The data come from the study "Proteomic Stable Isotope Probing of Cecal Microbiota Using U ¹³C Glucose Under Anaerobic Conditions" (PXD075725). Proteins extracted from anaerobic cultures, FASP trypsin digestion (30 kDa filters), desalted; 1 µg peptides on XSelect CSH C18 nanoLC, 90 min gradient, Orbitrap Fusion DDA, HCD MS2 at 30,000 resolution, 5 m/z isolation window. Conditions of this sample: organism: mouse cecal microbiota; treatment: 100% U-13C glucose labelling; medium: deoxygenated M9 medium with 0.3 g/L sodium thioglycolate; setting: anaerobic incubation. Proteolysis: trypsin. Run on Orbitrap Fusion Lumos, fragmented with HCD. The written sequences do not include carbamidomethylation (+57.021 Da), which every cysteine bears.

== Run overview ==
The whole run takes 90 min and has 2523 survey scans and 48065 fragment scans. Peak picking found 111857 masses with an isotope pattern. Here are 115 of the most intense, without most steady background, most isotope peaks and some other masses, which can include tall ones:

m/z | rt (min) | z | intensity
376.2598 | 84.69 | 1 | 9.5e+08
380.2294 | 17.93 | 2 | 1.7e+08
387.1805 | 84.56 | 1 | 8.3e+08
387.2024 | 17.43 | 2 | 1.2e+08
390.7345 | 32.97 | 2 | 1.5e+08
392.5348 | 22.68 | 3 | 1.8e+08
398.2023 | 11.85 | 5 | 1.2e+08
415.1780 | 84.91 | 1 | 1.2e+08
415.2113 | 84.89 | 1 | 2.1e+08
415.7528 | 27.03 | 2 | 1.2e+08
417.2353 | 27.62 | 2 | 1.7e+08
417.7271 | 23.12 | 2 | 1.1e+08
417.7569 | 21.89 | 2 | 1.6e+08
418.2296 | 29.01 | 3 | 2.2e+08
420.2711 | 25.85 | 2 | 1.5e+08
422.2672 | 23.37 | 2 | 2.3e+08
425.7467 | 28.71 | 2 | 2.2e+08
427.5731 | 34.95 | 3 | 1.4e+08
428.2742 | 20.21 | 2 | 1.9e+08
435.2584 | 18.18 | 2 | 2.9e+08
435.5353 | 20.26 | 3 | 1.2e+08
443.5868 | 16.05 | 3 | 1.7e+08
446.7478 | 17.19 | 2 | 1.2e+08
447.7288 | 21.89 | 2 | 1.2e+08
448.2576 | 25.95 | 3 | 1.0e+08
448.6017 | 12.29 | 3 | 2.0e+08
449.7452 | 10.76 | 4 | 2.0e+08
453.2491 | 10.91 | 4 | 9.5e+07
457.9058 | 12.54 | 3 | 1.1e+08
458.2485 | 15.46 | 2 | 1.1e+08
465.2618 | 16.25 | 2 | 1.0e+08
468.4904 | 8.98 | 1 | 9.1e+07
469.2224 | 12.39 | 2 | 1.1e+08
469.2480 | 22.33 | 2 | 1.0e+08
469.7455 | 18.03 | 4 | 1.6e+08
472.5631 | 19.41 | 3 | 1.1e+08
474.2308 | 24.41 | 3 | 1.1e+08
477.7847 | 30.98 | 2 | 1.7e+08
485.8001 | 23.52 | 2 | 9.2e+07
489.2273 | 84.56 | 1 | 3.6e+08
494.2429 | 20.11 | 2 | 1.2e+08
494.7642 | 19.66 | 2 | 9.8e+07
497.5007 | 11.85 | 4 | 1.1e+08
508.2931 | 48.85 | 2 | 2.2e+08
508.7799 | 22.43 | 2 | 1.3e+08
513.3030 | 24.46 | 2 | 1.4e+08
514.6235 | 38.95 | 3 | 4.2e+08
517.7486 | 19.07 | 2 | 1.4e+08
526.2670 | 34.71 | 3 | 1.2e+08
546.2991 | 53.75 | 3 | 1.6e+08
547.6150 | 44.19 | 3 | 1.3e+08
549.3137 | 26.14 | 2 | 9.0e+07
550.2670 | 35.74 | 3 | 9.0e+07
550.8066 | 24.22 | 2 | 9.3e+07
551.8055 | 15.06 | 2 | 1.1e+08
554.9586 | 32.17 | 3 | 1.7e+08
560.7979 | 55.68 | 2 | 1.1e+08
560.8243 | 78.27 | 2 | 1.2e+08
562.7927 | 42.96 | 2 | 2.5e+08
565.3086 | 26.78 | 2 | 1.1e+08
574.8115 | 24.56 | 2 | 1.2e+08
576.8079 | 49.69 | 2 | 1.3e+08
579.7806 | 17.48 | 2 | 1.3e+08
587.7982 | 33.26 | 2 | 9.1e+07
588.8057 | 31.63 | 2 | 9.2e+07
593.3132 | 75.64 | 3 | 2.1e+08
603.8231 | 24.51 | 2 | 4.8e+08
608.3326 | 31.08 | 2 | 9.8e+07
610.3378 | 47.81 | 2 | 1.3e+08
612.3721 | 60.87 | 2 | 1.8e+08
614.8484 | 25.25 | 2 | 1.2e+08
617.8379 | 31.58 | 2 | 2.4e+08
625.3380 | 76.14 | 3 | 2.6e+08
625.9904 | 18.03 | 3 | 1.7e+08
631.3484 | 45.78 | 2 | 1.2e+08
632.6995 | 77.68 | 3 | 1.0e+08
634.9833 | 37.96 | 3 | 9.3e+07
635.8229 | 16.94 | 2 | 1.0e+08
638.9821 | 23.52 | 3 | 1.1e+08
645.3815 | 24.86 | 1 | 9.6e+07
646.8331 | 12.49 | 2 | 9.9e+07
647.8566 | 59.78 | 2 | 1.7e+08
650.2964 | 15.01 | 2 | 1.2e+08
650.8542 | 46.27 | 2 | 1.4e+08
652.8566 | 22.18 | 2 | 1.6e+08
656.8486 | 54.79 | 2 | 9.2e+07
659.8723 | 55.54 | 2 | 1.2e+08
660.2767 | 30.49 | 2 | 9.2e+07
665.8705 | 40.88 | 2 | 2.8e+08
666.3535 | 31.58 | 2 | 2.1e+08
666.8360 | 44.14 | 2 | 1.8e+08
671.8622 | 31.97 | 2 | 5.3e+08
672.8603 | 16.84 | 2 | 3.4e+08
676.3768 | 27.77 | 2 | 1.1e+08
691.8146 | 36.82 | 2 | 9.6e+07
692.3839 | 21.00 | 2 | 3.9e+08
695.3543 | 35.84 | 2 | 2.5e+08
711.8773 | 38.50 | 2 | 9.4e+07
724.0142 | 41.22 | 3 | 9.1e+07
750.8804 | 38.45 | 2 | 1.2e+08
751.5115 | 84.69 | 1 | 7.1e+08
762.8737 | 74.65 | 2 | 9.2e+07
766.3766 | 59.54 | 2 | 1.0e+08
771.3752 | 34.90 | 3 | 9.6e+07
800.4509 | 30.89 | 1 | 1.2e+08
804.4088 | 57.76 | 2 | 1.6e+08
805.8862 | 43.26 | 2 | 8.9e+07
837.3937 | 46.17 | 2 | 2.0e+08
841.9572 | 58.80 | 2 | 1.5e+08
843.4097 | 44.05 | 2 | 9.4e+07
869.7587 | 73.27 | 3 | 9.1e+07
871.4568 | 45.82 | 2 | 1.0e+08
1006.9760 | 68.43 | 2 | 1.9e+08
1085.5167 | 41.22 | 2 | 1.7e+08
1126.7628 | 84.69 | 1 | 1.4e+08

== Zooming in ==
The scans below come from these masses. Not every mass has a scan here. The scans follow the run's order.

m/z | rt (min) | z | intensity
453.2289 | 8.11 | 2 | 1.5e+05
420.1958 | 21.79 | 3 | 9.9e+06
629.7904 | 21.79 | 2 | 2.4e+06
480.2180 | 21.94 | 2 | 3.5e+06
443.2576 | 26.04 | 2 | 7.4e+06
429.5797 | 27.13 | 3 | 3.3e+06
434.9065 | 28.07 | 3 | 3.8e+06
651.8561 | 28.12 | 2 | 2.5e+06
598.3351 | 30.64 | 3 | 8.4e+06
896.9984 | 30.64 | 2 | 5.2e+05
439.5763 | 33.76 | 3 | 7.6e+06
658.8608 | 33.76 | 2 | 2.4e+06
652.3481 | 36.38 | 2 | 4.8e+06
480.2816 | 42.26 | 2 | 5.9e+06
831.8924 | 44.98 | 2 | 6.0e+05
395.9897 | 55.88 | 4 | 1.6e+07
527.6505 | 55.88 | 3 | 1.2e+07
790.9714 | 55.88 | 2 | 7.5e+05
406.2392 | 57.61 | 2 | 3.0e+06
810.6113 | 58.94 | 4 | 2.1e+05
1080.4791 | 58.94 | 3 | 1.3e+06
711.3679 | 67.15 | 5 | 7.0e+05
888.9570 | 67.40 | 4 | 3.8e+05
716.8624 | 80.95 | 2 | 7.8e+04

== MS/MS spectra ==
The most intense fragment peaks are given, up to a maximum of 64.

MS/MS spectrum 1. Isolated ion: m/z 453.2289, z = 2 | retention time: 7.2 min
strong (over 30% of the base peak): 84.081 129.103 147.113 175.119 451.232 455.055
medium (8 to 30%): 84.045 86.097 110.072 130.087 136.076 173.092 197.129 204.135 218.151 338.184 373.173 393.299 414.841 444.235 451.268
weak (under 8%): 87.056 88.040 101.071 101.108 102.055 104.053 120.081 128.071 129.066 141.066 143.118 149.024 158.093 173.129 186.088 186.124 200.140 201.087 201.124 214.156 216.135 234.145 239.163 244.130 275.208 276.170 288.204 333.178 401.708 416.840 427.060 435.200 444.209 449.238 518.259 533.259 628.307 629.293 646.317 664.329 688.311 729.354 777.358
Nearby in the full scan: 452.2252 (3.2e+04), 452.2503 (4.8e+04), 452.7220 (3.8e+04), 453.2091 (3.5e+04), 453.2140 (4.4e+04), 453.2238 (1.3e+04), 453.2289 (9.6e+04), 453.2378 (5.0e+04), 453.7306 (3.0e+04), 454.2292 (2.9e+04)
Peaks accounted for: 147.11 y1 | 218.15 y2 | 333.18 y3 | 518.26 y5 | 646.32 y6 | 777.36 y7 | 688.31 b6 | 129.10 y1-18 | 130.09 y1-17 | 200.14 y2-18 | 201.12 y2-17 | 628.31 y6-18 | 629.29 y6-17 | 101.11 a1 | 84.05 Imm-Q-17 | 84.08 Imm-K-17 | 87.06 Imm-N | 88.04 Imm-D | 101.07 Imm-Q | 104.05 Imm-M
Matches:
1. KMQANDAK (0.99)

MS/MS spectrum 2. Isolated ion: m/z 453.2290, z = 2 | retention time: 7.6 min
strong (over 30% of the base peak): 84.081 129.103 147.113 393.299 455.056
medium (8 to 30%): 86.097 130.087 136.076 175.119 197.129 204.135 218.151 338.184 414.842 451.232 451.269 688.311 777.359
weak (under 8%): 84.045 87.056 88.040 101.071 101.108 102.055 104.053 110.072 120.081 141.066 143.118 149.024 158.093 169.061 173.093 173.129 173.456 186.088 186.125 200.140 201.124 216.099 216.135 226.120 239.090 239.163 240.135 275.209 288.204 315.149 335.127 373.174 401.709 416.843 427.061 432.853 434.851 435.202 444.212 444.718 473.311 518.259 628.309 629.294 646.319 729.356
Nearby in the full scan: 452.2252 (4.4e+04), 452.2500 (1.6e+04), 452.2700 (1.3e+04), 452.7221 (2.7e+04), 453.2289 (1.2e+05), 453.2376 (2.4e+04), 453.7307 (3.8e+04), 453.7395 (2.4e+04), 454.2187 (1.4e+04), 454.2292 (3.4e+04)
The same precursor as scan 1 and at about the same time. The peaks in common include scan 1's b6, y1, y2, y5, y6 and y7.
Peaks accounted for: 147.11 y1 | 218.15 y2 | 518.26 y5 | 646.32 y6 | 777.36 y7 | 688.31 b6 | 129.10 y1-18 | 130.09 y1-17 | 200.14 y2-18 | 201.12 y2-17 | 628.31 y6-18 | 629.29 y6-17 | 315.15 y6-17^2 | 101.11 a1 | 444.72 precursor-17^2 | 84.05 Imm-Q-17 | 84.08 Imm-K-17 | 87.06 Imm-N | 88.04 Imm-D | 101.07 Imm-Q | 104.05 Imm-M
Matches:
1. KMQANDAK (0.99)

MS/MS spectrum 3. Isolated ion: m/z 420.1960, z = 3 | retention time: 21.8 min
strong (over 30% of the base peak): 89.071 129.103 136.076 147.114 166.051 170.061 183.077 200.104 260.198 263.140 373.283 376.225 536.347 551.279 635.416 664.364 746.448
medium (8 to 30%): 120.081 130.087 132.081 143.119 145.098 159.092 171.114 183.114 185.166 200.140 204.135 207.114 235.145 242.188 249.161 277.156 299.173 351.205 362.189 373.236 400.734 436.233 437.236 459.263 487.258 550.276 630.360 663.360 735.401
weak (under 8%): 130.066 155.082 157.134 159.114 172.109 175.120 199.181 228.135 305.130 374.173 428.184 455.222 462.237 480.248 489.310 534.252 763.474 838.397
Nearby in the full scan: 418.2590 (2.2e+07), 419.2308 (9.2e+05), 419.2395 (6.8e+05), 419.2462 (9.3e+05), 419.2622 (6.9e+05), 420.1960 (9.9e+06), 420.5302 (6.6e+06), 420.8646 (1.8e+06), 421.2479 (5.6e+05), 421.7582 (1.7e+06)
Peaks accounted for: 147.11 y1 | 204.14 y2 | 351.21 y3 | 480.25 y4 | 362.19 y6^2 | 838.40 y7 | 455.22 y8^2 | 129.10 y1-18 | 130.09 y1-17 | 462.24 y4-18 | 120.08 Imm-F | 136.08 Imm-Y | 159.09 Imm-W
Matches:
1. WYADDKEFGK (0.90)

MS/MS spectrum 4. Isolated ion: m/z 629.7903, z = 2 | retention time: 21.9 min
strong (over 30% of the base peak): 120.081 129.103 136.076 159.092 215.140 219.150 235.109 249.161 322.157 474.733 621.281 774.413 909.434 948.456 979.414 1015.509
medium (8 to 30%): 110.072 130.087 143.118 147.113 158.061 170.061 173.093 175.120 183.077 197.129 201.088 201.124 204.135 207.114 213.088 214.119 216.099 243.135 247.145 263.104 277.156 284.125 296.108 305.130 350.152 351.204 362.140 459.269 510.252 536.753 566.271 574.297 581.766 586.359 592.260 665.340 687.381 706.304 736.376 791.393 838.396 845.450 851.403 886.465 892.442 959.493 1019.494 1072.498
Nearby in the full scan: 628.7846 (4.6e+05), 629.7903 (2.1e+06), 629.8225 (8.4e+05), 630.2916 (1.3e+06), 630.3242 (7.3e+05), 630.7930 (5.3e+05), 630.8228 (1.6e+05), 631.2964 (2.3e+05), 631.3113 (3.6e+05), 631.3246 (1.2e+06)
Same neutral mass as scan 3, at another charge and at about the same time. The peaks in common include scan 3's y1, y2, y3 and y7.
Peaks accounted for: 147.11 y1 | 204.14 y2 | 351.20 y3 | 838.40 y7 | 909.43 y8 | 1072.50 y9 | 536.75 y9^2 | 350.15 b2 | 129.10 y1-18 | 130.09 y1-17 | 322.16 a2 | 621.28 precursor-17^2 | 120.08 Imm-F | 136.08 Imm-Y | 159.09 Imm-W
Matches:
1. WYADDKEFGK (0.99)

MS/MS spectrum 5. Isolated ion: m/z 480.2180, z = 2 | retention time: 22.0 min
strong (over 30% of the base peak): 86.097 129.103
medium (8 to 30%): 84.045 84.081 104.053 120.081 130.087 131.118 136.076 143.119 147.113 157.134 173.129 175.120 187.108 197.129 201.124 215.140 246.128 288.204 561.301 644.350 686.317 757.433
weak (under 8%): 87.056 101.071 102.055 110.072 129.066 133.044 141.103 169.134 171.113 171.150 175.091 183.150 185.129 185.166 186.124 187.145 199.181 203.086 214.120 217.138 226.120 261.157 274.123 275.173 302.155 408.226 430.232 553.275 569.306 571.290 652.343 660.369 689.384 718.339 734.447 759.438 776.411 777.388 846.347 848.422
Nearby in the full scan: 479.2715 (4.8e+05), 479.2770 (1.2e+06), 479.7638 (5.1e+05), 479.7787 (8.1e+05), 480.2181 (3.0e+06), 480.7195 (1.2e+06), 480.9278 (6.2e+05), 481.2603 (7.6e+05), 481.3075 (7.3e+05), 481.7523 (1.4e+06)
Peaks accounted for: 147.11 y1 | 261.16 y2 | 408.23 y3 | 571.29 y4 | 686.32 y5 | 846.35 y6 | 274.12 b2 | 129.10 y1-18 | 130.09 y1-17 | 553.28 y4-18 | 246.13 a2 | 84.08 Imm-K-17 | 86.10 Imm-L/I | 87.06 Imm-N | 120.08 Imm-F | 133.04 Imm-C(cam) | 136.08 Imm-Y
Matches:
1. LCDYFNK (0.99)

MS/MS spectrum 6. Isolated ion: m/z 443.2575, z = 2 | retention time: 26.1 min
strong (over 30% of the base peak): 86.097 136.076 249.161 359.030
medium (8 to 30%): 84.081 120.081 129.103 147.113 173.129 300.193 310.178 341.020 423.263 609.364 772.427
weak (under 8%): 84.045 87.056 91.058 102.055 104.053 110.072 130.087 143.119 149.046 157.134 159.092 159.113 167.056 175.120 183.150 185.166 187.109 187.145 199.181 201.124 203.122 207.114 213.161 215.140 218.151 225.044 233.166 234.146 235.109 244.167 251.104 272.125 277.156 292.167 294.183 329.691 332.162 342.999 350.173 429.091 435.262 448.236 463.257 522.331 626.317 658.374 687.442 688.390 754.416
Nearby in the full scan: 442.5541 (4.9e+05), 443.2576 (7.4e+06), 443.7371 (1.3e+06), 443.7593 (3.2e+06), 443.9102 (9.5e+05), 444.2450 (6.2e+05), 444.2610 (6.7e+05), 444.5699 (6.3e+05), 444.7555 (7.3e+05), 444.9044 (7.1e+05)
Peaks accounted for: 147.11 y1 | 310.18 y2 | 423.26 y3 | 522.33 y4 | 609.36 y5 | 772.43 y6 | 277.16 b2 | 463.26 b4 | 129.10 y1-18 | 130.09 y1-17 | 292.17 y2-18 | 754.42 y6-18 | 249.16 a2 | 435.26 a4 | 159.11 internal SV-28 | 185.17 internal VI-28 | 187.11 internal SV | 213.16 internal VI | 251.10 internal YS | 300.19 internal SVI | 332.16 internal YSV-18 | 350.17 internal YSV | 84.08 Imm-K-17 | 86.10 Imm-L/I | 136.08 Imm-Y
Matches:
1. LYSVIYK (0.90)

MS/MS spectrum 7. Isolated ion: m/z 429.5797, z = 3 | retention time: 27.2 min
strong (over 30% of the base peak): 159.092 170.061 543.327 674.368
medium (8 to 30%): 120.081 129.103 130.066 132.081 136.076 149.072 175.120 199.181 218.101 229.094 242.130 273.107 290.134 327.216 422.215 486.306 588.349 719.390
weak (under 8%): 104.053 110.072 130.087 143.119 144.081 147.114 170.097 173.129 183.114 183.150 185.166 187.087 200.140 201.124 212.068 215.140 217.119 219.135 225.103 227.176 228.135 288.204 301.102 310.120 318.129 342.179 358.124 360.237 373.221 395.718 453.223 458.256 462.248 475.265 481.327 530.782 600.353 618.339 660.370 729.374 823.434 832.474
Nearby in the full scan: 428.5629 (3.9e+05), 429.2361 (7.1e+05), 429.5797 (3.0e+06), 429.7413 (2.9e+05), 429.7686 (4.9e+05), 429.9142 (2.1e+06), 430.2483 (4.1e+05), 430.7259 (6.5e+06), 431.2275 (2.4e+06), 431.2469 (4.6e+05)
Peaks accounted for: 175.12 y1 | 360.24 y3 | 475.27 y4 | 588.35 y5 | 719.39 y6 | 832.47 y7 | 530.78 y9^2 | 227.18 b2 | 199.18 a2 | 104.05 Imm-M
Matches:
1. LINNIMLDGKR (0.90)

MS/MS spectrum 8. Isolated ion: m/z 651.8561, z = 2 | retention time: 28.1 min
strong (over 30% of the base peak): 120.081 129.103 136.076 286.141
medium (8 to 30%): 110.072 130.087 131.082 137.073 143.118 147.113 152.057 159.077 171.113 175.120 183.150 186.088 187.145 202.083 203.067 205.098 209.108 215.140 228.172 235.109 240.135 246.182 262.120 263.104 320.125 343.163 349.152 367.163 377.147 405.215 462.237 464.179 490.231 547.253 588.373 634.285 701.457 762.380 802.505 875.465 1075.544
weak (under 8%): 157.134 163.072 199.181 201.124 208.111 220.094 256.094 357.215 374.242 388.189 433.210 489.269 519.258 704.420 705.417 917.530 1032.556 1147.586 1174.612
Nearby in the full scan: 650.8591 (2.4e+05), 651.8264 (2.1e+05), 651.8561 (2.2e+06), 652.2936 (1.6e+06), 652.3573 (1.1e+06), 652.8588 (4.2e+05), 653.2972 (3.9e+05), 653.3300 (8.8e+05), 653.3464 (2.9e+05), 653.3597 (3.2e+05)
Peaks accounted for: 147.11 y1 | 246.18 y2 | 374.24 y3 | 489.27 y4 | 762.38 y6 | 875.47 y7 | 1075.54 y9 | 1174.61 y10 | 228.17 b2 | 129.10 y1-18 | 130.09 y1-17 | 357.22 y3-17
Matches:
1. KVAEISWDQVK (0.90)

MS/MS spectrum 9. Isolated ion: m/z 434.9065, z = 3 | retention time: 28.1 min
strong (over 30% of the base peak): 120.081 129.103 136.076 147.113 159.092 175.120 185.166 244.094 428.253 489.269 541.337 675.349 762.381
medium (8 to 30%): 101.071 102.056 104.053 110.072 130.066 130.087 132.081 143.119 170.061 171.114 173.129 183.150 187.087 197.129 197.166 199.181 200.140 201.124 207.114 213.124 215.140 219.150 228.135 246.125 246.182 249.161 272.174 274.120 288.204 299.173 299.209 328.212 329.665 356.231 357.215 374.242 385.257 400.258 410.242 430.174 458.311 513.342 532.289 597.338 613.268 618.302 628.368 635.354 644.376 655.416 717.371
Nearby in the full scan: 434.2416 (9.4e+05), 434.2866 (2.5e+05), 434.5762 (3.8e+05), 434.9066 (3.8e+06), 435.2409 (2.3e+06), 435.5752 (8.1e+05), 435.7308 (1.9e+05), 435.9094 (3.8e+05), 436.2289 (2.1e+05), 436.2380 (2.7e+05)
The same neutral mass as scan 8, at another charge and at about the same time. The peaks in common include scan 8's y1, y2, y3, y4 and y6.
Peaks accounted for: 147.11 y1 | 246.18 y2 | 374.24 y3 | 489.27 y4 | 675.35 y5 | 762.38 y6 | 299.21 b3 | 428.25 b4 | 541.34 b5 | 628.37 b6 | 129.10 y1-18 | 130.09 y1-17 | 356.23 y3-18 | 357.22 y3-17 | 329.67 y5-17^2 | 410.24 b4-18 | 400.26 a4 | 513.34 a5 | 430.17 internal WDQ | 101.07 Imm-Q | 102.06 Imm-E | 159.09 Imm-W
Matches:
1. KVAEISWDQVK (0.99)

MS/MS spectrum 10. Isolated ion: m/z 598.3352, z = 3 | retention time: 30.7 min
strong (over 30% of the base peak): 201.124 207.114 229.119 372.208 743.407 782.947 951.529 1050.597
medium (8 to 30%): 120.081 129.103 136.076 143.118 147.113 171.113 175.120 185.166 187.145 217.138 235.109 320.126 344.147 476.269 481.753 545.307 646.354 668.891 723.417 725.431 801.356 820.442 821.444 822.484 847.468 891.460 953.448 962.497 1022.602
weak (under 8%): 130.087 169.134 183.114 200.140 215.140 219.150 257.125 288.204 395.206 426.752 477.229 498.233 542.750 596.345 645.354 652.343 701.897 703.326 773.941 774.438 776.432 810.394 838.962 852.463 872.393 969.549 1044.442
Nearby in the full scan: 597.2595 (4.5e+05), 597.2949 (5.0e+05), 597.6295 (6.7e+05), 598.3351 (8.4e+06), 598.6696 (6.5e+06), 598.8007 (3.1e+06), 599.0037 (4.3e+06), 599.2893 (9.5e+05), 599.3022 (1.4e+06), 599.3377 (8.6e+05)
Peaks accounted for: 147.11 y1 | 545.31 y5 | 646.35 y6 | 743.41 y7 | 372.21 y7^2 | 668.89 y13^2 | 725.43 y14^2 | 782.95 y15^2 | 847.47 y16^2 | 229.12 b2 | 344.15 b3 | 951.53 b9 | 476.27 b9^2 | 1050.60 b10 | 129.10 y1-18 | 130.09 y1-17 | 773.94 y15-18^2 | 774.44 y15-17^2 | 838.96 y16-17^2 | 652.34 b6-18 | 201.12 a2 | 1022.60 a10 | 143.12 internal LG-28 | 171.11 internal LG | 498.23 internal PTGNQ
Matches:
1. VEDLGRPIAVPTGNQVK (0.99)

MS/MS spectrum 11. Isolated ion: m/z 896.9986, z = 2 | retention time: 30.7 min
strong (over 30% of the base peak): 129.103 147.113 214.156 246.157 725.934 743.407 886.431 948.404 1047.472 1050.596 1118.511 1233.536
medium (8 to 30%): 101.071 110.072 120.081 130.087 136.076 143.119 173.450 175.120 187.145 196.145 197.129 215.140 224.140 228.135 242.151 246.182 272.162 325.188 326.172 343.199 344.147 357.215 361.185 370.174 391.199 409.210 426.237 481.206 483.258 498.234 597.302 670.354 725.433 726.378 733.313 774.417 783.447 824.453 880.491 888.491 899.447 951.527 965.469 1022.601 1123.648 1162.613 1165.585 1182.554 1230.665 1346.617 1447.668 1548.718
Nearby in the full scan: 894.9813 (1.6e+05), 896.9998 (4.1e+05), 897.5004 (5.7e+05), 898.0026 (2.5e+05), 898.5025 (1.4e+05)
The same neutral mass as scan 10, in a different charge state and at about the same time. Shared peaks include that scan's b3, b9, b10, y1, y7 and y14^2.
Peaks accounted for: 147.11 y1 | 246.18 y2 | 743.41 y7 | 1123.65 y11 | 725.43 y14^2 | 344.15 b3 | 670.35 b6 | 880.49 b8 | 951.53 b9 | 1050.60 b10 | 774.42 b15^2 | 129.10 y1-18 | 130.09 y1-17 | 357.22 y3-17 | 726.38 y7-17 | 1022.60 a10 | 888.49 precursor-17^2 | 370.17 internal PTGN | 498.23 internal PTGNQ | 597.30 internal PTGNQV | 101.07 Imm-Q | 725.93 y14^2+i
Matches:
1. VEDLGRPIAVPTGNQVK (0.90)

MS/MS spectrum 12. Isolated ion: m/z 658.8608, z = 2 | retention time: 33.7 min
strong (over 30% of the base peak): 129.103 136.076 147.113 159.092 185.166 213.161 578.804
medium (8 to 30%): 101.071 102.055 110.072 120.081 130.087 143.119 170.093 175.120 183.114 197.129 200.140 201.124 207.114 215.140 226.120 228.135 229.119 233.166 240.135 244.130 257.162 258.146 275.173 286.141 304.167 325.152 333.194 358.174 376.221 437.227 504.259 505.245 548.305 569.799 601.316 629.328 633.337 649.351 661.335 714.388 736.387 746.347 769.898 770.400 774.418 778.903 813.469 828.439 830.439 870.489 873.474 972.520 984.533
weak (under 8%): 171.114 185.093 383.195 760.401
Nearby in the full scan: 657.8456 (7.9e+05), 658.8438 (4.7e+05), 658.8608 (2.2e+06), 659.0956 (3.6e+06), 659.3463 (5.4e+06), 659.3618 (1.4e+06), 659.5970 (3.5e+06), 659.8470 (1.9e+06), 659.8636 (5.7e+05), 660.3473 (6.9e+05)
Peaks accounted for: 147.11 y1 | 333.19 y2 | 504.26 y4 | 601.32 b5 | 813.47 b7 | 870.49 b8 | 984.53 b9 | 129.10 y1-18 | 130.09 y1-17 | 102.06 Imm-E | 159.09 Imm-W
Matches:
1. MREAIIVGNWK (0.99)

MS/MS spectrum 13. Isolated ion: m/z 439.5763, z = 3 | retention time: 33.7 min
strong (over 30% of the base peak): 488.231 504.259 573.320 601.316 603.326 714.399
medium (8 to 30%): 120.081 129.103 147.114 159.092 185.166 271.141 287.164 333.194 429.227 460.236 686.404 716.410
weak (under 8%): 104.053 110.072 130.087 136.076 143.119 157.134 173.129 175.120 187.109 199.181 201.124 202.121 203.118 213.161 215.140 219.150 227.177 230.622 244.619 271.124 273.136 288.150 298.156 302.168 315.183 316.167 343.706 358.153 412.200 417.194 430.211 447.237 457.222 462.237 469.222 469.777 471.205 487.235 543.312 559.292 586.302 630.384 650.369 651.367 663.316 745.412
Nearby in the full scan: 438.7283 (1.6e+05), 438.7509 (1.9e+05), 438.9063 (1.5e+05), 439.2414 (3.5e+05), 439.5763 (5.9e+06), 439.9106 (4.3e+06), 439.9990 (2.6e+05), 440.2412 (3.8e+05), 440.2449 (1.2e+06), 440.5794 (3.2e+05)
The same neutral mass as scan 12, at another charge and at about the same time. Shared peaks include that scan's b5, y1, y2 and y4.
Peaks accounted for: 147.11 y1 | 333.19 y2 | 447.24 y3 | 504.26 y4 | 603.33 y5 | 302.17 y5^2 | 716.41 y6 | 288.15 b2 | 417.19 b3 | 488.23 b4 | 244.62 b4^2 | 601.32 b5 | 714.40 b6 | 129.10 y1-18 | 130.09 y1-17 | 315.18 y2-18 | 316.17 y2-17 | 429.23 y3-18 | 430.21 y3-17 | 487.24 y4-17 | 586.30 y5-17 | 271.12 b2-17 | 471.21 b4-17 | 460.24 a4 | 573.32 a5 | 686.40 a6 | 185.17 internal IV-28 | 199.18 internal II-28 | 213.16 internal IV | 227.18 internal II | 271.14 internal VGN | 358.15 internal GNW | 457.22 internal VGNW | 104.05 Imm-M | 159.09 Imm-W
Matches:
1. MREAIIVGNWK (0.99)

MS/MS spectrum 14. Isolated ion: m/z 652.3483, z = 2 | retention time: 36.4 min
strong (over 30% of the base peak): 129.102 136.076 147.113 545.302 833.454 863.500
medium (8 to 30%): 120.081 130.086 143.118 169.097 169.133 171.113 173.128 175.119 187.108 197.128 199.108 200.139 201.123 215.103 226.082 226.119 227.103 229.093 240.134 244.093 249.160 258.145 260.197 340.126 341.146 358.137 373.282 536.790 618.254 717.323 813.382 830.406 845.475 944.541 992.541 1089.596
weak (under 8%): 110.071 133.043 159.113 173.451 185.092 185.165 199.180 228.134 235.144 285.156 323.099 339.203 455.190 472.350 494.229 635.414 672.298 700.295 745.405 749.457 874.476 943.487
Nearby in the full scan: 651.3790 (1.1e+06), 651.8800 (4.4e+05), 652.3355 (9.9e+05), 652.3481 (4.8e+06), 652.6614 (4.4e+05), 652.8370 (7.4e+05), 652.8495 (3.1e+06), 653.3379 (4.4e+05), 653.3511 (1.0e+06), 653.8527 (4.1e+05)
Peaks accounted for: 147.11 y1 | 260.20 y2 | 373.28 y3 | 472.35 y4 | 635.41 y5 | 749.46 y6 | 863.50 y7 | 992.54 y8 | 1089.60 y9 | 545.30 y9^2 | 215.10 b2 | 129.10 y1-18 | 130.09 y1-17 | 536.79 y9-17^2 | 187.11 a2 | 340.13 internal ENN-18 | 341.15 internal PEN | 358.14 internal ENN | 455.19 internal PENN | 618.25 internal PENNY | 717.32 internal PENNYV | 136.08 Imm-Y
Matches:
1. VDPENNYVLIK (0.99)

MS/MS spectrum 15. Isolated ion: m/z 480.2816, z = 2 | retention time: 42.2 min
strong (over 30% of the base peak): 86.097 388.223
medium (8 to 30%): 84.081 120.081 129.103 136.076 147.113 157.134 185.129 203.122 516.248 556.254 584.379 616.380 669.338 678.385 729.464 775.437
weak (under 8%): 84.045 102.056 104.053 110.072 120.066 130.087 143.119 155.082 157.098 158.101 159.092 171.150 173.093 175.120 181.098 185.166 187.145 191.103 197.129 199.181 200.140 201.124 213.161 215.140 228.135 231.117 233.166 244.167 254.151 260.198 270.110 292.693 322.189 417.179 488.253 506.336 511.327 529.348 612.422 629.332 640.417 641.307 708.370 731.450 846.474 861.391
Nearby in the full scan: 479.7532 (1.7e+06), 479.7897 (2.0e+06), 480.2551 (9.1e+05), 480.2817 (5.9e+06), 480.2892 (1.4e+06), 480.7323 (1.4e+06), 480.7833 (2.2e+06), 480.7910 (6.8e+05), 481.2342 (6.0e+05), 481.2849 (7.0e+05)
Peaks accounted for: 147.11 y1 | 260.20 y2 | 506.34 y4 | 678.39 y6 | 775.44 y7 | 388.22 y7^2 | 846.47 y8 | 185.13 b2 | 129.10 y1-18 | 130.09 y1-17 | 157.13 a2 | 155.08 internal PG | 185.17 internal VI-28 | 213.16 internal VI | 270.11 internal PGD | 417.18 internal PGDF | 516.25 internal PGDFV | 629.33 internal PGDFVI | 84.08 Imm-K-17 | 86.10 Imm-L/I | 120.08 Imm-F
Matches:
1. IAPGDFVIK (0.99)
Likely interfering peptide: MVISGALLR (2+), giving 175.12 y1 | 231.12 b2 | 488.25 b5 | 529.35 y5 | 616.38 y6 | 729.46 y7

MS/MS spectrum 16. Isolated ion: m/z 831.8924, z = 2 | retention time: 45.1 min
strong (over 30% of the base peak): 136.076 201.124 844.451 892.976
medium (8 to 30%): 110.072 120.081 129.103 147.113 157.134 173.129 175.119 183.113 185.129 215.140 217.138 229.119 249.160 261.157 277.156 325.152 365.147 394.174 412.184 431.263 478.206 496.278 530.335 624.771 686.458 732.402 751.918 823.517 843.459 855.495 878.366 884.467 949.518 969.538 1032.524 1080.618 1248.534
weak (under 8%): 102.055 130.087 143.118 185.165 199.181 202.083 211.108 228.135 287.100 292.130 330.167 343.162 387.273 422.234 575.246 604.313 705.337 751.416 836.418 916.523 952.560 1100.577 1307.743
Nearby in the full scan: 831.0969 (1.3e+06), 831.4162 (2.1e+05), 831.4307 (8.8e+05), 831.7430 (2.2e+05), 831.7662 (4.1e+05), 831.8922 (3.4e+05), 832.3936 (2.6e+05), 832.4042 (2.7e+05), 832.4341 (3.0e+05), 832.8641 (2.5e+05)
Peaks accounted for: 147.11 y1 | 261.16 y2 | 431.26 y4 | 530.34 y5 | 855.50 y8 | 969.54 y9 | 1100.58 y10 | 287.10 b3 | 129.10 y1-18 | 130.09 y1-17 | 102.06 Imm-E | 120.08 Imm-F
Matches:
1. GNDEFMNPEVVAVNK (0.90)

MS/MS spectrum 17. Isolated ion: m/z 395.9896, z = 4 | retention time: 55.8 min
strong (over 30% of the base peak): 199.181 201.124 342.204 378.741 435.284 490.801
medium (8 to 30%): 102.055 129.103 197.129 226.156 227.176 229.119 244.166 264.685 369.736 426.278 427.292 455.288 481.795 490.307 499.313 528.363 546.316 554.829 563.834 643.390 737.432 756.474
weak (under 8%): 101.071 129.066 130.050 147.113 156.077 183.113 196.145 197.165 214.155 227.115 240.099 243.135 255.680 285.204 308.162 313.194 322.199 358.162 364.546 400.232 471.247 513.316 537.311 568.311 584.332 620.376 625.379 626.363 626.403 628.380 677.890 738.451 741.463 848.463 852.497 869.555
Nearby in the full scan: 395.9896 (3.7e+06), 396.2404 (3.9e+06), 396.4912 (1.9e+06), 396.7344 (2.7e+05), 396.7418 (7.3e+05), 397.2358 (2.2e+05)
Peaks accounted for: 147.11 y1 | 244.17 y2 | 528.36 y4 | 264.69 y4^2 | 643.39 y5 | 322.20 y5^2 | 756.47 y6 | 378.74 y6^2 | 869.56 y7 | 435.28 y7^2 | 499.31 y8^2 | 563.83 y9^2 | 620.38 y10^2 | 677.89 y11^2 | 227.18 b2 | 342.20 b3 | 455.29 b4 | 584.33 b5 | 129.10 y1-18 | 226.16 y2-18 | 625.38 y5-18 | 626.36 y5-17 | 313.19 y5-18^2 | 369.74 y6-18^2 | 426.28 y7-18^2 | 490.31 y8-18^2 | 490.80 y8-17^2 | 554.83 y9-18^2 | 199.18 a2 | 427.29 a4 | 201.12 internal LD-28 | 229.12 internal LD | 243.14 internal LE | 285.20 internal RK | 358.16 internal DLE | 400.23 internal DRK | 471.25 internal LDLE | 513.32 internal LDRK | 101.07 Imm-Q | 102.06 Imm-E
Matches:
1. ILDLEQLLDRKPK (0.99)

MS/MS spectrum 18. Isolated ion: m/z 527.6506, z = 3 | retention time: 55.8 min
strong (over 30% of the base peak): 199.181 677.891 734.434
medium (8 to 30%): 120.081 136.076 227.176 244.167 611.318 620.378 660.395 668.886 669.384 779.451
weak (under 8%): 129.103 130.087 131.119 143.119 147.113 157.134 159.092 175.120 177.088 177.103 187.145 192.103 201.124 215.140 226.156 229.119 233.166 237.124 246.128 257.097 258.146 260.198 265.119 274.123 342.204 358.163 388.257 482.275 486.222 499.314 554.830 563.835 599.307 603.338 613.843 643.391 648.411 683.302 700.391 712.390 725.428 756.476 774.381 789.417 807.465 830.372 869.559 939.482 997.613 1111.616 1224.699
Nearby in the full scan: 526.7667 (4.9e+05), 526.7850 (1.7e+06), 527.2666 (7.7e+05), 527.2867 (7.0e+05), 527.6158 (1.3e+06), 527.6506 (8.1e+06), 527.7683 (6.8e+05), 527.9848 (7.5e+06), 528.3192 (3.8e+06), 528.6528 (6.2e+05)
The same neutral mass as scan 17, in a different charge state and at about the same time. The peaks in common include scan 17's y2, y5, y6, y7, y8^2, y9^2, y10^2 and y11^2.
Peaks accounted for: 147.11 y1 | 244.17 y2 | 643.39 y5 | 756.48 y6 | 869.56 y7 | 997.61 y8 | 499.31 y8^2 | 563.84 y9^2 | 620.38 y10^2 | 677.89 y11^2 | 734.43 y12^2 | 227.18 b2 | 342.20 b3 | 712.39 b6 | 129.10 y1-18 | 130.09 y1-17 | 226.16 y2-18 | 554.83 y9-18^2 | 668.89 y11-18^2 | 725.43 y12-18^2 | 807.47 b7-18 | 660.40 b11-18^2 | 199.18 a2 | 201.12 internal LD-28 | 229.12 internal LD | 358.16 internal DLE | 486.22 internal DLEQ | 669.38 y11-18^2+i
Matches:
1. ILDLEQLLDRKPK (0.99)
Likely interfering peptide: LCMFLLQK (2+), giving 274.12 b2 | 388.26 y3 | 648.41 y5 | 779.45 y6 | 939.48 y7

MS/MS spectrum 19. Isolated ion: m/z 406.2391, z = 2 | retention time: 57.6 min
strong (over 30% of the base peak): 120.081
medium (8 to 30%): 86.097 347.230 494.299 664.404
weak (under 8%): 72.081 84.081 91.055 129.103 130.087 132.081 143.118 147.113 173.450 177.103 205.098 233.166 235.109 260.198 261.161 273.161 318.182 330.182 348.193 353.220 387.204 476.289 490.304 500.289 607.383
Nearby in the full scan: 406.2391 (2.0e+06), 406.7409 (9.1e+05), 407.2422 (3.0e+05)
Peaks accounted for: 147.11 y1 | 260.20 y2 | 347.23 y3 | 494.30 y4 | 607.38 y5 | 664.40 y6 | 205.10 b2 | 318.18 b3 | 129.10 y1-18 | 130.09 y1-17 | 476.29 y4-18 | 177.10 a2 | 233.17 internal LF-28 | 235.11 internal FS | 261.16 internal LF | 330.18 internal LFS-18 | 348.19 internal LFS | 84.08 Imm-K-17 | 86.10 Imm-L/I | 120.08 Imm-F
Matches:
1. FGLFSLK (0.90)

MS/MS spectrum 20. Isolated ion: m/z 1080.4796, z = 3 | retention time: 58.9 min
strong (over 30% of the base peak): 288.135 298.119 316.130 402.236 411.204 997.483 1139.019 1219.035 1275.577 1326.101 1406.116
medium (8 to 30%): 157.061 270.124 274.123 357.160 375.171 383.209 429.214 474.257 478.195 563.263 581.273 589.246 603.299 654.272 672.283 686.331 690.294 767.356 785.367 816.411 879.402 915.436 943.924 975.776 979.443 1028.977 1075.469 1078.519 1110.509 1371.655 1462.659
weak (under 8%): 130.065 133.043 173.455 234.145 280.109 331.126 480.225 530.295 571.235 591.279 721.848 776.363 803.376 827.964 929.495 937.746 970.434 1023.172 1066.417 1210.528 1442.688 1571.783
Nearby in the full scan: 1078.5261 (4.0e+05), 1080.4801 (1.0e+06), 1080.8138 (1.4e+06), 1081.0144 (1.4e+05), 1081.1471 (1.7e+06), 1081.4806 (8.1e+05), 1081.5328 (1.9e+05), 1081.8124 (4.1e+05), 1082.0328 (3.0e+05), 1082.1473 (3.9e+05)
Peaks accounted for: 234.15 y2 | 402.24 y4 | 530.30 y6 | 915.44 y9 | 1075.47 y10 | 1371.66 y13 | 686.33 y13^2 | 1442.69 y14 | 721.85 y14^2 | 879.40 y17^2 | 943.92 y18^2 | 979.44 y19^2 | 1028.98 y20^2 | 1110.51 y21^2 | 1139.02 y22^2 | 1219.04 y23^2 | 1326.10 y25^2 | 1406.12 y26^2 | 937.75 y26^3 | 1462.66 y27^2 | 316.13 b2 | 429.21 b3 | 589.25 b4 | 690.29 b5 | 803.38 b6 | 970.43 y19-18^2 | 1210.53 y23-17^2 | 298.12 b2-18 | 411.20 b3-18 | 571.24 b4-18 | 672.28 b5-18 | 785.37 b6-18 | 288.14 a2 | 274.12 internal IC | 357.16 internal ICT-18 | 375.17 internal ICT | 133.04 Imm-C(cam)
Matches:
1. EWICTICGYVAEGEEAPAKCPQCGAPASK (0.99)

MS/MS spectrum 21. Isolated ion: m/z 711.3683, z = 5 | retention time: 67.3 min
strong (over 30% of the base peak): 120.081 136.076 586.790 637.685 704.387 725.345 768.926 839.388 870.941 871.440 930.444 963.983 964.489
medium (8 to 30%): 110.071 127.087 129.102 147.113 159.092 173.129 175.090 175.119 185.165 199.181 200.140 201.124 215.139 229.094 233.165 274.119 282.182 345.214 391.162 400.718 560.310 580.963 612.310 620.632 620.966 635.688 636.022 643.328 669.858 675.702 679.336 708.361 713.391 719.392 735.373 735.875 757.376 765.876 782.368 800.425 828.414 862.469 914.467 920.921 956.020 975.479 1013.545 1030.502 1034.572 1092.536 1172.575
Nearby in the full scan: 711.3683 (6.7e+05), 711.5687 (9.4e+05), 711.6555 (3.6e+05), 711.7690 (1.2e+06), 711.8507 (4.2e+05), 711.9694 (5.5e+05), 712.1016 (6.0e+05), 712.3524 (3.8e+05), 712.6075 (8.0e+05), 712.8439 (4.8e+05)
Peaks accounted for: 175.12 y1 | 612.31 y5 | 1172.58 y10 | 586.79 y10^2 | 643.33 y11^2 | 757.38 y13^2 | 871.44 y15^2 | 914.47 b8 | 1013.55 b9 | 669.86 b12^2 | 719.39 b13^2 | 768.93 b14^2 | 282.18 b3-18 | 185.17 a2 | 391.16 internal FQD | 110.07 Imm-H | 120.08 Imm-F | 136.08 Imm-Y
Matches:
1. VISKYEGHVPVEVVFQDINNLPGDYKPNPER (0.90)

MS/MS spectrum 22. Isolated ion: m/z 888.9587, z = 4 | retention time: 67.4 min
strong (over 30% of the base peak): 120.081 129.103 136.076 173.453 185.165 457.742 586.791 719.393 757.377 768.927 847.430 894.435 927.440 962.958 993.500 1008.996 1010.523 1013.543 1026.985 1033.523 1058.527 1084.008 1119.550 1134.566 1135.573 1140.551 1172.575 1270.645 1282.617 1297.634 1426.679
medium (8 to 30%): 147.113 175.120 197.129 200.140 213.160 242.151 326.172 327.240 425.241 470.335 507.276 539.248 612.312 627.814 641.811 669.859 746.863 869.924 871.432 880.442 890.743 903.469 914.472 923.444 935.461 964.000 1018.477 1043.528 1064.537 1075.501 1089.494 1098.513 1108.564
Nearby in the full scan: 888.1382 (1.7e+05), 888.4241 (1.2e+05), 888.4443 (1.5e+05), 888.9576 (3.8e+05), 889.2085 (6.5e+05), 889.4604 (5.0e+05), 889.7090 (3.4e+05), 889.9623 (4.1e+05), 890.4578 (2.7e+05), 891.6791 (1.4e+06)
The same neutral mass as scan 21, in a different charge state and at about the same time. Shared peaks include that scan's b13^2, b14^2, y1, y5, y10, y10^2, y13^2 and y15^2.
Peaks accounted for: 175.12 y1 | 612.31 y5 | 903.47 y7 | 1172.58 y10 | 586.79 y10^2 | 757.38 y13^2 | 871.43 y15^2 | 935.46 y16^2 | 1009.00 y17^2 | 1058.53 y18^2 | 1270.65 y22^2 | 847.43 y22^3 | 213.16 b2 | 914.47 b8 | 457.74 b8^2 | 1013.54 b9 | 507.28 b9^2 | 669.86 b12^2 | 719.39 b13^2 | 768.93 b14^2 | 964.00 b17^2 | 185.17 a2 | 197.13 internal VP | 326.17 internal PVE | 425.24 internal VPVE | 120.08 Imm-F | 136.08 Imm-Y
Matches:
1. VISKYEGHVPVEVVFQDINNLPGDYKPNPER (0.99)

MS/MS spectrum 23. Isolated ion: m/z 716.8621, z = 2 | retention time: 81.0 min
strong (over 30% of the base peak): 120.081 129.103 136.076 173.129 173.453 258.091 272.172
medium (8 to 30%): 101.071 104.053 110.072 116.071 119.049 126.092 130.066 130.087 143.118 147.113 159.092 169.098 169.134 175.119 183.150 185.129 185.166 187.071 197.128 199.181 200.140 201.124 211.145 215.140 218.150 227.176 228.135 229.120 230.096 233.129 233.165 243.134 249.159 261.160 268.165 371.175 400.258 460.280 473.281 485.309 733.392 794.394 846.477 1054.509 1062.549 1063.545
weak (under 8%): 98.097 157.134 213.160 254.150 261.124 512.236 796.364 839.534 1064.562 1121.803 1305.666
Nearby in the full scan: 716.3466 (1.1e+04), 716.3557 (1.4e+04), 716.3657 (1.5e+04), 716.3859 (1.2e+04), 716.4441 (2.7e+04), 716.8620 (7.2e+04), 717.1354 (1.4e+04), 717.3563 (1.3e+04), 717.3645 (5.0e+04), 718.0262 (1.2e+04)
Peaks accounted for: no ion series assigned
Matches: unassigned

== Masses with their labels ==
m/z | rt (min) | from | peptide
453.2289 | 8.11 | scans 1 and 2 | KMQANDAK
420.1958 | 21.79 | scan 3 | WYADDKEFGK
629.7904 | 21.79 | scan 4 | WYADDKEFGK
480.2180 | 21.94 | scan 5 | LCDYFNK
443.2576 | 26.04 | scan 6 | LYSVIYK
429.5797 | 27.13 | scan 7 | LINNIMLDGKR
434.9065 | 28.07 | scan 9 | KVAEISWDQVK
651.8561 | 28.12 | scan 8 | KVAEISWDQVK
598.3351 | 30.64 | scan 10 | VEDLGRPIAVPTGNQVK
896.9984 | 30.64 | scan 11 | VEDLGRPIAVPTGNQVK
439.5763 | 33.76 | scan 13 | MREAIIVGNWK
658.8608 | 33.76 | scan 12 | MREAIIVGNWK
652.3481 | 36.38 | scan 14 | VDPENNYVLIK
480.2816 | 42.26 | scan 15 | IAPGDFVIK
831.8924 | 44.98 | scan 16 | GNDEFMNPEVVAVNK
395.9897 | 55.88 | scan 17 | ILDLEQLLDRKPK
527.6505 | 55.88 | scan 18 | ILDLEQLLDRKPK
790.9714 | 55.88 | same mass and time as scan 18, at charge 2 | ILDLEQLLDRKPK
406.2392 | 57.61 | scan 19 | FGLFSLK
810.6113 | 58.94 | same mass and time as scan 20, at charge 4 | EWICTICGYVAEGEEAPAKCPQCGAPASK
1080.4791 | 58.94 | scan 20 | EWICTICGYVAEGEEAPAKCPQCGAPASK
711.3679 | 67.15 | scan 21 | VISKYEGHVPVEVVFQDINNLPGDYKPNPER
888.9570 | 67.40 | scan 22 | VISKYEGHVPVEVVFQDINNLPGDYKPNPER
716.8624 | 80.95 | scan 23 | not assigned